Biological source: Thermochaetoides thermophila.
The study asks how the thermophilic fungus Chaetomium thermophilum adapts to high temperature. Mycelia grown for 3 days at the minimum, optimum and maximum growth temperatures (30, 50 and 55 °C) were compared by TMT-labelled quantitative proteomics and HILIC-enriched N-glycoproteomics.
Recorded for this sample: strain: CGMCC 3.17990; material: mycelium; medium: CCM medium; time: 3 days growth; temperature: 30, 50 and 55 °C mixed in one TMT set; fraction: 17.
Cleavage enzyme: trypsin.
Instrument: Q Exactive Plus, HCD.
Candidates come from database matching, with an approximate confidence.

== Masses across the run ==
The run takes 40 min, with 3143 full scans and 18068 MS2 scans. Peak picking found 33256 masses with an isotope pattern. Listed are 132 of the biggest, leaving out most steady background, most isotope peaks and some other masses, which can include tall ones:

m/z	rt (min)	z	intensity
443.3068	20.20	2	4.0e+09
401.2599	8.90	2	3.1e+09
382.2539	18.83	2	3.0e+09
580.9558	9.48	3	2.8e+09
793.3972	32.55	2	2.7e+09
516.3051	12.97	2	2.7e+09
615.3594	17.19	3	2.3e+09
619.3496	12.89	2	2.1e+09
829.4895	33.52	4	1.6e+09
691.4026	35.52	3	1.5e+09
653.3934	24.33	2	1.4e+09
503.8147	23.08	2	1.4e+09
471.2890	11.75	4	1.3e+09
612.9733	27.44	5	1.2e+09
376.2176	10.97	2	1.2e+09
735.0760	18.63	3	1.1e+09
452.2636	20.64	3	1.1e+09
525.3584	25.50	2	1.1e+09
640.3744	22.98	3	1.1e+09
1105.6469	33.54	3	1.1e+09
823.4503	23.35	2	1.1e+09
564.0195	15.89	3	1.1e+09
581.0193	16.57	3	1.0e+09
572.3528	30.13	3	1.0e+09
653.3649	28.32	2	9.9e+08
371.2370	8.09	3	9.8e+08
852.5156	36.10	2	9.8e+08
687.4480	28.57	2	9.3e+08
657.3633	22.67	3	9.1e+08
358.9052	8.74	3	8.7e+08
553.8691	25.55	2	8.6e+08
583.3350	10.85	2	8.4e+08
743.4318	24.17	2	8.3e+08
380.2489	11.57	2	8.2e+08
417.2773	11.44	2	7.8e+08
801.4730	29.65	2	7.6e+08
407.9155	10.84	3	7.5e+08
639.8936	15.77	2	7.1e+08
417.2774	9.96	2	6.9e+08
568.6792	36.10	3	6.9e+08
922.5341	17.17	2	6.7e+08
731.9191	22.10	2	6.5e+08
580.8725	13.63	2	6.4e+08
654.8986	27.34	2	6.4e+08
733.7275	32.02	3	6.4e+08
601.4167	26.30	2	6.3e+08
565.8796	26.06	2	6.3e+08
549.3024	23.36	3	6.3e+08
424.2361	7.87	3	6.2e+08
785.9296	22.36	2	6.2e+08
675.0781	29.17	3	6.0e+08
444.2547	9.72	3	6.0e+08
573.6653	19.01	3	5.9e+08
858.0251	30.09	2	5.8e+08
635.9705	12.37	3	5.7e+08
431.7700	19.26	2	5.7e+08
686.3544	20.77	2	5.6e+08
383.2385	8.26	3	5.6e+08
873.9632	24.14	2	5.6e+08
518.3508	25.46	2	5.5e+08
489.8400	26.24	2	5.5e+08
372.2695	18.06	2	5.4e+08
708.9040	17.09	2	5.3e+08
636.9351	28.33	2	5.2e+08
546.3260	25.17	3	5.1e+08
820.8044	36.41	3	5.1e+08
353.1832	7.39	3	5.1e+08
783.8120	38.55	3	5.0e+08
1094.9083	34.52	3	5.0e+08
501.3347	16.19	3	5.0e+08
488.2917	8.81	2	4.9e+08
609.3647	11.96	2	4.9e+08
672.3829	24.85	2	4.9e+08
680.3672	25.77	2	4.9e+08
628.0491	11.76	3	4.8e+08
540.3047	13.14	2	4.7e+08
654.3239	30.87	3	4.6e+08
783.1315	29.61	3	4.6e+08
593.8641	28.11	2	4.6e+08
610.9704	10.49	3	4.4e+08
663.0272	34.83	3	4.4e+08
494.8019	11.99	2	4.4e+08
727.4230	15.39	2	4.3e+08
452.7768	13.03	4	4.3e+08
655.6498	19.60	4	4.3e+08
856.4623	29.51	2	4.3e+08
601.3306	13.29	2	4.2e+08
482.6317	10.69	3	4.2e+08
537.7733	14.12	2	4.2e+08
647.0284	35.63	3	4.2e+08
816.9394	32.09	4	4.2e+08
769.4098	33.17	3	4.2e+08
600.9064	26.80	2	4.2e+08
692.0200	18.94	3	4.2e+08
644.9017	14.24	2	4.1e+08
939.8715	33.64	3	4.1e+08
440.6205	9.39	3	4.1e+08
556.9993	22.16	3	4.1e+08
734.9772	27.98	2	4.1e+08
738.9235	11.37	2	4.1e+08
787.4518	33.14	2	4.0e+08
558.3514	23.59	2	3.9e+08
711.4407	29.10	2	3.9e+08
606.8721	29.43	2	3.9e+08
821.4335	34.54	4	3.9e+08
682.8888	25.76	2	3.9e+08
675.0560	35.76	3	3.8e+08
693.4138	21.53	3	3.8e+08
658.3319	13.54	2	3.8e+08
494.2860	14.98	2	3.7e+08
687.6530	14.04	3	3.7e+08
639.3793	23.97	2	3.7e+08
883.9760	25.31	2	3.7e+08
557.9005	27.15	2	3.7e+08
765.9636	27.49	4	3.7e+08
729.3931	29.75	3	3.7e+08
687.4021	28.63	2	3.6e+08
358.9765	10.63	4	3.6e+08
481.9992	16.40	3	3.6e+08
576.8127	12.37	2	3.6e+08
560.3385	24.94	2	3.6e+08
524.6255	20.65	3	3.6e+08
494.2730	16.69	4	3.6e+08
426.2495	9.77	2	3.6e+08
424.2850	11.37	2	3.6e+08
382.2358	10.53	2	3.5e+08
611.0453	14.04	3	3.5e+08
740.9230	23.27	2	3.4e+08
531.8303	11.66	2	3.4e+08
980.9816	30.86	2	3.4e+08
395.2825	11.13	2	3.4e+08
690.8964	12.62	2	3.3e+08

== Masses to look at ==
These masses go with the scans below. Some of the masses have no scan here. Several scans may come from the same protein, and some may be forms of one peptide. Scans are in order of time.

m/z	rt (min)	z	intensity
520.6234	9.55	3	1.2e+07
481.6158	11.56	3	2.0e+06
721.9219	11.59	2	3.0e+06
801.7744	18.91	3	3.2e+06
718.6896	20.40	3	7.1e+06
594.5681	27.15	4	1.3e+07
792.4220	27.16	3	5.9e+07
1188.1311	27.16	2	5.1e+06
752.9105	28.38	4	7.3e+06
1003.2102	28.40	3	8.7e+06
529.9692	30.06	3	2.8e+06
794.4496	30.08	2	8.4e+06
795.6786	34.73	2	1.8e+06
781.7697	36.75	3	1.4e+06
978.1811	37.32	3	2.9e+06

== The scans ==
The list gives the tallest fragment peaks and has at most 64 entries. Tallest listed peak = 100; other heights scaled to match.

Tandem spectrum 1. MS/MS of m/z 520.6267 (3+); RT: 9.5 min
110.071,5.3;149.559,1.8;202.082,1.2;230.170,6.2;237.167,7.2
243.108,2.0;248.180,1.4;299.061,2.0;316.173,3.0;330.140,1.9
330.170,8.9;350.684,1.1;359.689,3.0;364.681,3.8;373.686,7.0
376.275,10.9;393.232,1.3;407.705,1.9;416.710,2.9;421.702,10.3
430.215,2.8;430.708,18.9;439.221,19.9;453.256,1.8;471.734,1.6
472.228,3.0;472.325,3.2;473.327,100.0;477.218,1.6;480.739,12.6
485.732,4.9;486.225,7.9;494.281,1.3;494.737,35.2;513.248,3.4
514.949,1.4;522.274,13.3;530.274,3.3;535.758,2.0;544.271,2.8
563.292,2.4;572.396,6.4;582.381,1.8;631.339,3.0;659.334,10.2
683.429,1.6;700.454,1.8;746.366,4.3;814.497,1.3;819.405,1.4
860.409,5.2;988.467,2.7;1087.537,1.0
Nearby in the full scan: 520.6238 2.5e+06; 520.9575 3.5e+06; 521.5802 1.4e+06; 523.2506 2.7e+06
Assignment: [+229.1629]-YEHSNQVPK[+229.1629]
Assignment confidence: good, 90%
Interpreted peaks:
mz,ion
110.071,H immonium
202.082,internal SN
230.170,intact tag
237.167,y2^2
243.108,internal NQ
330.140,internal SNQ
330.170,b3^2
364.681,b4-H2O^2
373.686,b4^2
376.275,y1
393.232,b1
421.702,b5-H2O^2
430.708,b5^2
473.327,y2
485.732,b6-H2O^2
486.225,b6-NH3^2
494.281,a2
494.737,b6^2
514.949,precursor-NH3^3
522.274,b2
535.758,b7-NH3^2
544.271,b7^2
572.396,y3
631.339,a3
659.334,b3
683.429,y4-NH3
700.454,y4
746.366,b4
814.497,y5
860.409,b5
988.467,b6
1087.537,b7

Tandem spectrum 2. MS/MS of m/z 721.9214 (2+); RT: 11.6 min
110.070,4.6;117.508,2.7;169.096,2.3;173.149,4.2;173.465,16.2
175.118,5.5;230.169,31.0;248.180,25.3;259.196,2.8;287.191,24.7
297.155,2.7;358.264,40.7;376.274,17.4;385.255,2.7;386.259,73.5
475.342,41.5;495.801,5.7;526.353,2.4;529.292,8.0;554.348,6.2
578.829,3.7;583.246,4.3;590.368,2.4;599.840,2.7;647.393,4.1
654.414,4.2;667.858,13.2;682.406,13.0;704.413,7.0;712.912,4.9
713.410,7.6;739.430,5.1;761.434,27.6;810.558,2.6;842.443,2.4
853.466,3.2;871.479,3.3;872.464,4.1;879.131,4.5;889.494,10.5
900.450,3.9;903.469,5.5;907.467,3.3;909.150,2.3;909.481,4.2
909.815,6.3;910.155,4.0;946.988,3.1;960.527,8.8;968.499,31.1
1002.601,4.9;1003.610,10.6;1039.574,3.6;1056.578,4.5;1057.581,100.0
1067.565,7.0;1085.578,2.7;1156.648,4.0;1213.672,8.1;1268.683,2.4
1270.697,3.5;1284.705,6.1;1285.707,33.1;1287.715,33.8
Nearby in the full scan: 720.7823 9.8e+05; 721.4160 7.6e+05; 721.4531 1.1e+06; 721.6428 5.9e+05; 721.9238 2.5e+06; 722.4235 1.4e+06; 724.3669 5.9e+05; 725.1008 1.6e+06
Assignment: [+229.1629]-GVPAQGGGDVK[+229.1629]
Assignment confidence: firm, 99%
Interpreted peaks:
mz,ion
169.096,internal PA
230.169,intact tag
259.196,a1
287.191,b1
297.155,internal PAQ
358.264,a2
376.274,y1
386.259,b2
475.342,y2
526.353,a4
529.292,y9^2
554.348,b4
578.829,y10^2
590.368,y3
647.393,y4
654.414,a5
682.406,b5
704.413,y5
712.912,precursor-H2O^2
713.410,precursor-NH3^2
739.430,b6
761.434,y6
853.466,b8
871.479,y7-H2O
872.464,y7-NH3
889.494,y7
960.527,y8
968.499,b9
1039.574,y9-H2O
1057.581,y9
1067.565,b10
1156.648,y10

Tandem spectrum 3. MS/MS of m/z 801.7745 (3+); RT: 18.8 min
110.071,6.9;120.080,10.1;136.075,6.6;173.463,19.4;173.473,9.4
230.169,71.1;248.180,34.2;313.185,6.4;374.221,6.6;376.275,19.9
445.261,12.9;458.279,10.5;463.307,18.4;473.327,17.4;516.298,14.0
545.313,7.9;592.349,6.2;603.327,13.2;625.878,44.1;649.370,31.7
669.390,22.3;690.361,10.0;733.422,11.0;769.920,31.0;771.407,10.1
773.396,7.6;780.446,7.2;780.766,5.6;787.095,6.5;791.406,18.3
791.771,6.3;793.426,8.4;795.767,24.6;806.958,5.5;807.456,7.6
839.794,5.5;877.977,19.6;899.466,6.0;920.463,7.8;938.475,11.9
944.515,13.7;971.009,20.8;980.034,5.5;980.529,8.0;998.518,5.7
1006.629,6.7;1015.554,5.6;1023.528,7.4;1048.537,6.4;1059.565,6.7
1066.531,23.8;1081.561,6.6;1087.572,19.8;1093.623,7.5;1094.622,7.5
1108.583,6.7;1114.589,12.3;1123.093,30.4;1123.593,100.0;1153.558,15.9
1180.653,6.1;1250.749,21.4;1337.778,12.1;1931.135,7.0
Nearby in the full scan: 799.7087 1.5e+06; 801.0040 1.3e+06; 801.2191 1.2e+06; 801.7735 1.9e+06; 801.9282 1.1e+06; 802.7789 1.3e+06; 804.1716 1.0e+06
Assignment: [+229.1629]-GSAASSTFQSPFK[+229.1629]GESK[+229.1629]
Assignment confidence: firm, 99%
Interpreted peaks:
mz,ion
120.080,F immonium
230.169,intact tag
374.221,b2
376.275,y1
445.261,b3
463.307,y2
516.298,b4
592.349,y3
603.327,b5
625.878,y7^2
649.370,y4
669.390,y8^2
690.361,b6
733.422,y9^2
773.396,b7-H2O
791.406,b7
795.767,precursor-H2O^3
806.958,y10^2
807.456,y10^2 13C
877.977,b13^2
920.463,b8-H2O
938.475,b8
944.515,y13^2
971.009,b15^2
980.034,y14^2
980.529,y14^2 13C
1006.629,y5
1015.554,y15^2
1066.531,b9
1153.558,b10
1250.749,y7
1337.778,y8

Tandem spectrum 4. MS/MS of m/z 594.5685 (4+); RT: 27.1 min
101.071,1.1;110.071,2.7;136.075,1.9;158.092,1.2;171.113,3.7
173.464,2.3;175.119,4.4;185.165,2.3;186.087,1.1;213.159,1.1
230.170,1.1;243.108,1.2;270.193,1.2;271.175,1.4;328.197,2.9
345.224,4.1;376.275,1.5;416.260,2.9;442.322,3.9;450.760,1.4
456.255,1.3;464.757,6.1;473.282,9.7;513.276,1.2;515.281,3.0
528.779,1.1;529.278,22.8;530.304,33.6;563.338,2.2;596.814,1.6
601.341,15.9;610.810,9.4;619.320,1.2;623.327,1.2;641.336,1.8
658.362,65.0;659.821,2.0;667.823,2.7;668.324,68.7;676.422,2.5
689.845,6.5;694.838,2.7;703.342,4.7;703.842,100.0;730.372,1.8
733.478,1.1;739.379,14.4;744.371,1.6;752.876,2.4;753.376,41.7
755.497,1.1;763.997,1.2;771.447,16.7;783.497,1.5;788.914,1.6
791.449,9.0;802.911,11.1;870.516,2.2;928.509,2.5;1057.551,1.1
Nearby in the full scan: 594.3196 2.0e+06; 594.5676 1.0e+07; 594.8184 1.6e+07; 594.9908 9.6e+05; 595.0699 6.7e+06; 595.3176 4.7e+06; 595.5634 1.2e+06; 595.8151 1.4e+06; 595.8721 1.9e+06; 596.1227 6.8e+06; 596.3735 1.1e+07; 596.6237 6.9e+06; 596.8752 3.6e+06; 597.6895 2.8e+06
Assignment: [+229.1629]-YAVIDHEYDAVVIGAGGAGLR
Assignment confidence: firm, 99%
Interpreted peaks:
mz,ion
110.071,H immonium
136.075,Y immonium
158.092,y1-NH3
171.113,internal AV
175.119,y1
185.165,internal VI-CO
186.087,internal GAG
213.159,internal VI
230.170,intact tag
243.108,internal GAGG
270.193,y2-H2O
271.175,y2-NH3
328.197,y3-NH3
345.224,y3
416.260,y4
456.255,y5-NH3
464.757,b6^2
473.282,y5
513.276,y6-NH3
529.278,b7^2
530.304,y6
563.338,b3
601.341,y7
610.810,b8^2
641.336,y8-NH3
658.362,y8
668.324,b9^2
676.422,b4
694.838,b10-H2O^2
703.842,b10^2
744.371,b11-H2O^2
753.376,b11^2
771.447,y9
791.449,b5
802.911,b12^2
870.516,y10
928.509,b6
1057.551,b7

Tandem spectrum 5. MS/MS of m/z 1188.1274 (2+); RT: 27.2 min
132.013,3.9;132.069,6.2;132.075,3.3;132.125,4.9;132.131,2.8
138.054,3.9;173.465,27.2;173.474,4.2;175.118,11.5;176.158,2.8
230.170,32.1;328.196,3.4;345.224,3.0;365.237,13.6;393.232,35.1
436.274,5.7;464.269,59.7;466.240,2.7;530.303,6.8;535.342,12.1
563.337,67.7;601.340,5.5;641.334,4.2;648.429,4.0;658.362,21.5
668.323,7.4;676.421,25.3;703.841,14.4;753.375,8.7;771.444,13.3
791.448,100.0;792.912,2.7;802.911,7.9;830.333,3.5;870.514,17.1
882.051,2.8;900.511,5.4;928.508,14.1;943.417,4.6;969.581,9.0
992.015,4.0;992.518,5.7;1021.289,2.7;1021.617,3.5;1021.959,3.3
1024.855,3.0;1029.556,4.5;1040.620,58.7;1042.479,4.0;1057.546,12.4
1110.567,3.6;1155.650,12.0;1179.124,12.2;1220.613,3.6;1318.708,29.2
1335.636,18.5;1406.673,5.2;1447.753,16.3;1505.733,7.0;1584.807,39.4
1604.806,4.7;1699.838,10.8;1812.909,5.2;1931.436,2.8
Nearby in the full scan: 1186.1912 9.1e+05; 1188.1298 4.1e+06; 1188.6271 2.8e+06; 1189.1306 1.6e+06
Same neutral mass as scan 4, in a different charge state and at about the same time. The peaks in common include scan 4's b12^2, y1, y3, y6, y7, y8, y9 and y10.
Assignment: [+229.1629]-YAVIDHEYDAVVIGAGGAGLR
Assignment confidence: firm, 99%
Interpreted peaks:
mz,ion
175.118,y1
230.170,intact tag
328.196,y3-NH3
345.224,y3
365.237,a1
393.232,b1
436.274,a2
464.269,b2
530.303,y6
535.342,a3
563.337,b3
601.340,y7
641.334,y8-NH3
648.429,a4
658.362,y8
676.421,b4
703.841,b10^2
753.375,b11^2
771.444,y9
791.448,b5
792.912,y16^2
802.911,b12^2
870.514,y10
900.511,a6
928.508,b6
969.581,y11
992.015,y20^2
992.518,y20^2 13C
1029.556,a7
1040.620,y12
1057.546,b7
1155.650,y13
1179.124,precursor-H2O^2
1220.613,b8
1318.708,y14
1335.636,b9
1406.673,b10
1447.753,y15
1505.733,b11
1584.807,y16
1604.806,b12
1699.838,y17
1812.909,y18

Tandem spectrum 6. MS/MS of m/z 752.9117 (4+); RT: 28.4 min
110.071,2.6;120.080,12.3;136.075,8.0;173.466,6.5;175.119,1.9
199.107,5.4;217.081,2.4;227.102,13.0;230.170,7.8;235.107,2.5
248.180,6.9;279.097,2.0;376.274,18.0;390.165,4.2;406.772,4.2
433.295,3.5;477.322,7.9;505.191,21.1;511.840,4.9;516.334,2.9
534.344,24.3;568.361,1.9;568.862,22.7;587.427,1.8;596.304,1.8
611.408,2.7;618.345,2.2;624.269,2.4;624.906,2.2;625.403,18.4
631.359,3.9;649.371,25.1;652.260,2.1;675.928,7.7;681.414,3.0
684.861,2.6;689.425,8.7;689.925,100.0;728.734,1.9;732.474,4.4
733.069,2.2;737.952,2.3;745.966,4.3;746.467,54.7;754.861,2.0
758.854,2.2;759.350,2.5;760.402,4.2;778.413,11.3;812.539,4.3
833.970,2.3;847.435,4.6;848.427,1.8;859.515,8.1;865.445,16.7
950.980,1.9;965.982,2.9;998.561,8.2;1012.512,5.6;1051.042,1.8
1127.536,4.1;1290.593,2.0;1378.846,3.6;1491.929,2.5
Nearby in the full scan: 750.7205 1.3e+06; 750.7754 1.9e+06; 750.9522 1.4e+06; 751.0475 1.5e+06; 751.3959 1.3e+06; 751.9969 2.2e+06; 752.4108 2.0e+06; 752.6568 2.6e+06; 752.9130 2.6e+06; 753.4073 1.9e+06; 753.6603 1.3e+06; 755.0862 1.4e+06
Assignment: [+229.1629]-K[+229.1629]GPAPLNLEIPEYDFSEDGTK[+229.1629] at M+1
Assignment confidence: firm, 99%
Interpreted peaks:
mz,ion
120.080,F immonium
136.075,Y immonium
199.107,internal PE-CO
217.081,internal SE
227.102,internal PE
230.170,intact tag
235.107,internal FS
279.097,internal YD
376.274,y1
390.165,internal PEY
406.772,b4^2
477.322,y2
505.191,internal PEYD
511.840,b6^2
516.334,y3-H2O
534.344,y3
568.862,b7^2
587.427,b1
625.403,b8^2
631.359,y4-H2O
649.371,y4
652.260,internal PEYDF
681.414,b9-NH3^2
689.925,b9^2
737.952,b10-NH3^2
746.467,b10^2
758.854,y11^2
759.350,y11^2 13C
760.402,y5-H2O
778.413,y5
812.539,b4
847.435,y6-H2O
859.515,b12^2
865.445,y6
998.561,b14^2
1012.512,y7
1127.536,y8
1290.593,y9
1378.846,b9
1491.929,b10

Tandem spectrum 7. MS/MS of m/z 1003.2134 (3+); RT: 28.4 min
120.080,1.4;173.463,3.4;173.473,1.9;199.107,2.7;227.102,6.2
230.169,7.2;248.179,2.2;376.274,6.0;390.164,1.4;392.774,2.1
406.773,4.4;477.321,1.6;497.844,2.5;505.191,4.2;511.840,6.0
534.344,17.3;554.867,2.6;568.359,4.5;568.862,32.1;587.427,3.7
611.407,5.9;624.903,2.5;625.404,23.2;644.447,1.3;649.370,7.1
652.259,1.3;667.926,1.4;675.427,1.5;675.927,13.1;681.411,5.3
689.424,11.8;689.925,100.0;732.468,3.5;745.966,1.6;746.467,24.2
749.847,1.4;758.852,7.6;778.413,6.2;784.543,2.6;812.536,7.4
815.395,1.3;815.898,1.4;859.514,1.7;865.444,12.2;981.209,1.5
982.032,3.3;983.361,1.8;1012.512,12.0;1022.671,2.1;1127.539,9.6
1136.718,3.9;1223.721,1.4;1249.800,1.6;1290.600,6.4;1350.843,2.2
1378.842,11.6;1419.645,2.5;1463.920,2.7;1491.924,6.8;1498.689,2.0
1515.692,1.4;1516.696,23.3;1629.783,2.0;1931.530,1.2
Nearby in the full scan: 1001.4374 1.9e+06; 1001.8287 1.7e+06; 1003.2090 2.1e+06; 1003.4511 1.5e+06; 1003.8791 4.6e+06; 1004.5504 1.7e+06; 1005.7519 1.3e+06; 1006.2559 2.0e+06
Assignment: [+229.1629]-K[+229.1629]GPAPLNLEIPEYDFSEDGTK[+229.1629]
Assignment confidence: firm, 99%
Interpreted peaks:
mz,ion
120.080,F immonium
199.107,internal PE-CO
227.102,internal PE
230.169,intact tag
376.274,y1
390.164,internal PEY
406.773,b4^2
477.321,y2
505.191,internal PEYD
511.840,b6^2
534.344,y3
568.862,b7^2
587.427,b1
625.404,b8^2
644.447,b2
649.370,y4
652.259,internal PEYDF
681.411,b9-NH3^2
689.925,b9^2
746.467,b10^2
749.847,y11-H2O^2
758.852,y11^2
778.413,y5
784.543,a4
812.536,b4
815.395,y12^2
815.898,y12^2 13C
859.514,b12^2
865.444,y6
1012.512,y7
1022.671,b6
1127.539,y8
1136.718,b7
1249.800,b8
1290.600,y9
1350.843,a9
1378.842,b9
1419.645,y10
1491.924,b10
1498.689,y11-H2O
1516.696,y11
1629.783,y12

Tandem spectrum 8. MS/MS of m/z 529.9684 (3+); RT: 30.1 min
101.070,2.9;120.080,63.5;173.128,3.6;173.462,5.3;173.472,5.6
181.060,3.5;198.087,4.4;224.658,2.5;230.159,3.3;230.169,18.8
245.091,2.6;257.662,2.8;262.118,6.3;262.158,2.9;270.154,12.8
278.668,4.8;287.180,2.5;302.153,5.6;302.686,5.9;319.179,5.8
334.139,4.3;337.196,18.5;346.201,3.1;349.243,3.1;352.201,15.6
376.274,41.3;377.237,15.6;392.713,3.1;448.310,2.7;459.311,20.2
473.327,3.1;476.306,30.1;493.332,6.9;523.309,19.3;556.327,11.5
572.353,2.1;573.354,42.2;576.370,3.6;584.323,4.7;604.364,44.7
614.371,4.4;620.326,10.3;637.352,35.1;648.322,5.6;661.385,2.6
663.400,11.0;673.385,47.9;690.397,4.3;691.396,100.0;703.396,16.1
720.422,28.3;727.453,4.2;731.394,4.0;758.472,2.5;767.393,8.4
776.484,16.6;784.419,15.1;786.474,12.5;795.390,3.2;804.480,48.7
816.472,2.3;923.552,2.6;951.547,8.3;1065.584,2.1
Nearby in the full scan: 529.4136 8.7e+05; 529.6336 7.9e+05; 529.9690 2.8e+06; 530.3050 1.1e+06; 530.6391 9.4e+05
Assignment: [+229.1629]-FVQSLFNM[+15.9949]K[+229.1629]
Assignment confidence: firm, 99%
Interpreted peaks:
mz,ion
101.070,Q immonium
120.080,F immonium
230.159,y2-CH4SO^2
230.169,intact tag
262.118,internal FN
262.158,y2^2
287.180,y3-CH4SO^2
319.179,y3^2
349.243,a1
376.274,y1
377.237,b1
392.713,y4^2
448.310,a2
459.311,y2-CH4SO
476.306,b2
523.309,y2
573.354,y3-CH4SO
576.370,a3
604.364,b3
620.326,y3-NH3
637.352,y3
663.400,a4
673.385,b4-H2O
691.396,b4
720.422,y4-CH4SO
767.393,y4-NH3
776.484,a5
784.419,y4
786.474,b5-H2O
804.480,b5
923.552,a6
951.547,b6
1065.584,b7

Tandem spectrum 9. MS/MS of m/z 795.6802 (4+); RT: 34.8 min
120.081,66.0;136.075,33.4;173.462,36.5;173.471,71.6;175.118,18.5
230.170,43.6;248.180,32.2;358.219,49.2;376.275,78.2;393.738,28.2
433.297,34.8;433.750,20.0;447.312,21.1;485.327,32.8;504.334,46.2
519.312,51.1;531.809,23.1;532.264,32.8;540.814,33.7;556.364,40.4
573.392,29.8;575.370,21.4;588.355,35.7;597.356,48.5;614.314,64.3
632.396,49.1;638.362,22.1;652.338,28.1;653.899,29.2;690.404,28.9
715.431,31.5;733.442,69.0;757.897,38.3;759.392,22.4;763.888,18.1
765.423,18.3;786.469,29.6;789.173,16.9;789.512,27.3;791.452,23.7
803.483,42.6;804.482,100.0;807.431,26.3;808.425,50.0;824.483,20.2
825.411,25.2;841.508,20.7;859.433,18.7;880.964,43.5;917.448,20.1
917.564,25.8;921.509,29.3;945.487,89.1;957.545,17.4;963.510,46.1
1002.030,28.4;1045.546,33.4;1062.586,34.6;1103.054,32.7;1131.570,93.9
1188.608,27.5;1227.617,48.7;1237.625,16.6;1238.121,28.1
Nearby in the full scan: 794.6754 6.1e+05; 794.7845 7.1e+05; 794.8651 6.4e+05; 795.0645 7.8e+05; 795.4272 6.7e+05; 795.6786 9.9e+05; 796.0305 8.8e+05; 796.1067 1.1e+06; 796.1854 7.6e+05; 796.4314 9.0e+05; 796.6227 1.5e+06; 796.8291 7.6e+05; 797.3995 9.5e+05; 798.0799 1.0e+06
Assignment: [+229.1629]-TSGSSTQNALISYFM[+15.9949]VGTLGAISAAGAK[+229.1629] at M+2
Assignment confidence: tentative, 60%
Alternative assignments: none of these (tentative, 40%)
Interpreted peaks:
mz,ion
120.081,F immonium
136.075,Y immonium
230.170,intact tag
358.219,y6-H2O^2
376.275,y1
447.312,y2
504.334,y3
575.370,y4
715.431,y6-H2O
733.442,y6
917.564,y8

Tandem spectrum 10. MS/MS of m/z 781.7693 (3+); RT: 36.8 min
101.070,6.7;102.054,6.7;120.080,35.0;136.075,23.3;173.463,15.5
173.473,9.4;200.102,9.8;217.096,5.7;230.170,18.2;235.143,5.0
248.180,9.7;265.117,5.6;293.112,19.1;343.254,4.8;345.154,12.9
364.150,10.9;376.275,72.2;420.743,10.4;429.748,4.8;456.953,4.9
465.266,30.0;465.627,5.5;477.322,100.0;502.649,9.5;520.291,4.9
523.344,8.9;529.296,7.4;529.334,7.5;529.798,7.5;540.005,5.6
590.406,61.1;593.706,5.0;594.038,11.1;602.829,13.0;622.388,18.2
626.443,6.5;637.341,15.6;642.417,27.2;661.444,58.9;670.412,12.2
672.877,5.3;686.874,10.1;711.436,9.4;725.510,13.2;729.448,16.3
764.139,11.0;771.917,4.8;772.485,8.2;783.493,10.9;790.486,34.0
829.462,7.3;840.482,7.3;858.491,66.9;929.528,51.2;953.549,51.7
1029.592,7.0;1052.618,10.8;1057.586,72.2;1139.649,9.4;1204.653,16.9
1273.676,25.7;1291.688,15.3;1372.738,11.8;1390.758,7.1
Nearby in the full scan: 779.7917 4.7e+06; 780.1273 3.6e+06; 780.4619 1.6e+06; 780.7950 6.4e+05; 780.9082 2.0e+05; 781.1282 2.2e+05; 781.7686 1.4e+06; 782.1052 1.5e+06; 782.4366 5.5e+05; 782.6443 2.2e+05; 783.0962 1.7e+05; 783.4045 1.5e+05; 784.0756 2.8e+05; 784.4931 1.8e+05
Assignment: [+229.1629]-LWLSEAQFSVYEALTK[+229.1629]
Assignment confidence: firm, 99%
Interpreted peaks:
mz,ion
101.070,Q immonium
102.054,E immonium
120.080,F immonium
136.075,Y immonium
200.102,internal AQ
230.170,intact tag
265.117,internal YE-CO
293.112,internal YE
343.254,b1
364.150,internal YEA
376.275,y1
477.322,y2
529.334,b2
590.406,y3
642.417,b3
661.444,y4
711.436,b4-H2O
729.448,b4
790.486,y5
840.482,b5-H2O
858.491,b5
929.528,b6
953.549,y6
1029.592,a7
1052.618,y7
1057.586,b7
1139.649,y8
1204.653,b8
1273.676,b9-H2O
1291.688,b9
1372.738,b10-H2O
1390.758,b10

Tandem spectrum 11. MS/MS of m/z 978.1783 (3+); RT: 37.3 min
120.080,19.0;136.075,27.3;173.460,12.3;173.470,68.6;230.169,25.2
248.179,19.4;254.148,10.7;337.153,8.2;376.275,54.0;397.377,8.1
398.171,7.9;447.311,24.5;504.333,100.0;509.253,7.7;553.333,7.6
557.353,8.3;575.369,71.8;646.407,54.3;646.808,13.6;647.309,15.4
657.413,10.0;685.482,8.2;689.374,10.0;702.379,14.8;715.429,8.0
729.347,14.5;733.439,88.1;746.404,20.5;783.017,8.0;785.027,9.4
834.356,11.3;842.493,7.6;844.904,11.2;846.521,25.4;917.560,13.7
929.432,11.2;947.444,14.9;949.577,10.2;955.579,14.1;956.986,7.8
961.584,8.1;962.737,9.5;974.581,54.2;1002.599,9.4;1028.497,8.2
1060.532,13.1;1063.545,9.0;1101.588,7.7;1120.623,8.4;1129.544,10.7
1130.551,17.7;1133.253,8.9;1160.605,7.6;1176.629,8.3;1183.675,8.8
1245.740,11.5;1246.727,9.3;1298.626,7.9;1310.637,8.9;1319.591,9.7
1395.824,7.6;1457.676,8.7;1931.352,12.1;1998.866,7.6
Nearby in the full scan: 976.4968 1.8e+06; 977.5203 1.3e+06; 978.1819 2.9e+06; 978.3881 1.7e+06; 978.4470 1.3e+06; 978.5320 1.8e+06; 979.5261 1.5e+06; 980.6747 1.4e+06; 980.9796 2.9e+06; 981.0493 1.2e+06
Assignment: TSGSSTQNALISYFMVGTLGAISAAGAK[+229.1629]
Assignment confidence: firm, 99%
Interpreted peaks:
mz,ion
120.080,F immonium
136.075,Y immonium
230.169,intact tag
376.275,y1
398.171,internal SYF
447.311,y2
504.333,y3
575.369,y4
646.407,y5
715.429,y6-H2O
733.439,y6
834.356,b9
846.521,y7
917.560,y8
929.432,b10-H2O
947.444,b10
974.581,y9
1060.532,b11
1129.544,b12-H2O
1245.740,y12
1457.676,b14

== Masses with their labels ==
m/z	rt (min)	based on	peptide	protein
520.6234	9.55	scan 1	[+229.1629]-YEHSNQVPK[+229.1629]	Mitochondrial protein (G0S276)
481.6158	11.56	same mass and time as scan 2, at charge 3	[+229.1629]-GVPAQGGGDVK[+229.1629]	Mitochondrial protein (G0S276)
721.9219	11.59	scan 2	[+229.1629]-GVPAQGGGDVK[+229.1629]	Mitochondrial protein (G0S276)
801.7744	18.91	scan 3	[+229.1629]-GSAASSTFQSPFK[+229.1629]GESK[+229.1629]	Cytochrome b-c1 complex subunit Rieske, mitochondrial (G0S7E0)
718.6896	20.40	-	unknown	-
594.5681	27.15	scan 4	[+229.1629]-YAVIDHEYDAVVIGAGGAGLR	Succinate dehydrogenase [ubiquinone] flavoprotein subunit, mitochondrial (G0SCP6)
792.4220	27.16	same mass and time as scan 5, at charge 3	[+229.1629]-YAVIDHEYDAVVIGAGGAGLR	Succinate dehydrogenase [ubiquinone] flavoprotein subunit, mitochondrial (G0SCP6)
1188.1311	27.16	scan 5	[+229.1629]-YAVIDHEYDAVVIGAGGAGLR	Succinate dehydrogenase [ubiquinone] flavoprotein subunit, mitochondrial (G0SCP6)
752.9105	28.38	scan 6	[+229.1629]-K[+229.1629]GPAPLNLEIPEYDFSEDGTK[+229.1629] at M+1	Cytochrome b-c1 complex subunit Rieske, mitochondrial (G0S7E0)
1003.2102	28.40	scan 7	[+229.1629]-K[+229.1629]GPAPLNLEIPEYDFSEDGTK[+229.1629]	Cytochrome b-c1 complex subunit Rieske, mitochondrial (G0S7E0)
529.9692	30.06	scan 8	[+229.1629]-FVQSLFNM[+15.9949]K[+229.1629]	Mitochondrial import inner membrane translocase subunit TIM44 (G0SC98)
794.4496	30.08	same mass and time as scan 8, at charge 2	[+229.1629]-FVQSLFNM[+15.9949]K[+229.1629]	Mitochondrial import inner membrane translocase subunit TIM44 (G0SC98)
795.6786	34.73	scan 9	[+229.1629]-TSGSSTQNALISYFM[+15.9949]VGTLGAISAAGAK[+229.1629] at M+2 (uncertain)	Cytochrome b-c1 complex subunit Rieske, mitochondrial (G0S7E0), if the peptide is right
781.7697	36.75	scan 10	[+229.1629]-LWLSEAQFSVYEALTK[+229.1629]	Mitochondrial import inner membrane translocase subunit TIM44 (G0SC98)
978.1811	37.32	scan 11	TSGSSTQNALISYFMVGTLGAISAAGAK[+229.1629]	Cytochrome b-c1 complex subunit Rieske, mitochondrial (G0S7E0)

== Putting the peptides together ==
- Scans 1 and 2: 2 peptides of Mitochondrial protein (CTHT_0016250, G0S276, Chaetomium thermophilum). These scans cover residues 381-389 and 544-554 of its 598 residues.
- Scans 3, 6, 7 and 11: 3 peptides of Cytochrome b-c1 complex subunit Rieske, mitochondrial (CTHT_0036520, G0S7E0, Chaetomium thermophilum). These scans cover residues 35-51, 63-90 and 211-231 of its 235 residues. Scan 9 may belong here too.
- Scans 8 and 10: 2 peptides of Mitochondrial import inner membrane translocase subunit TIM44 (CTHT_0056450, G0SC98, Chaetomium thermophilum). These scans cover residues 324-332 and 407-422 of its 522 residues.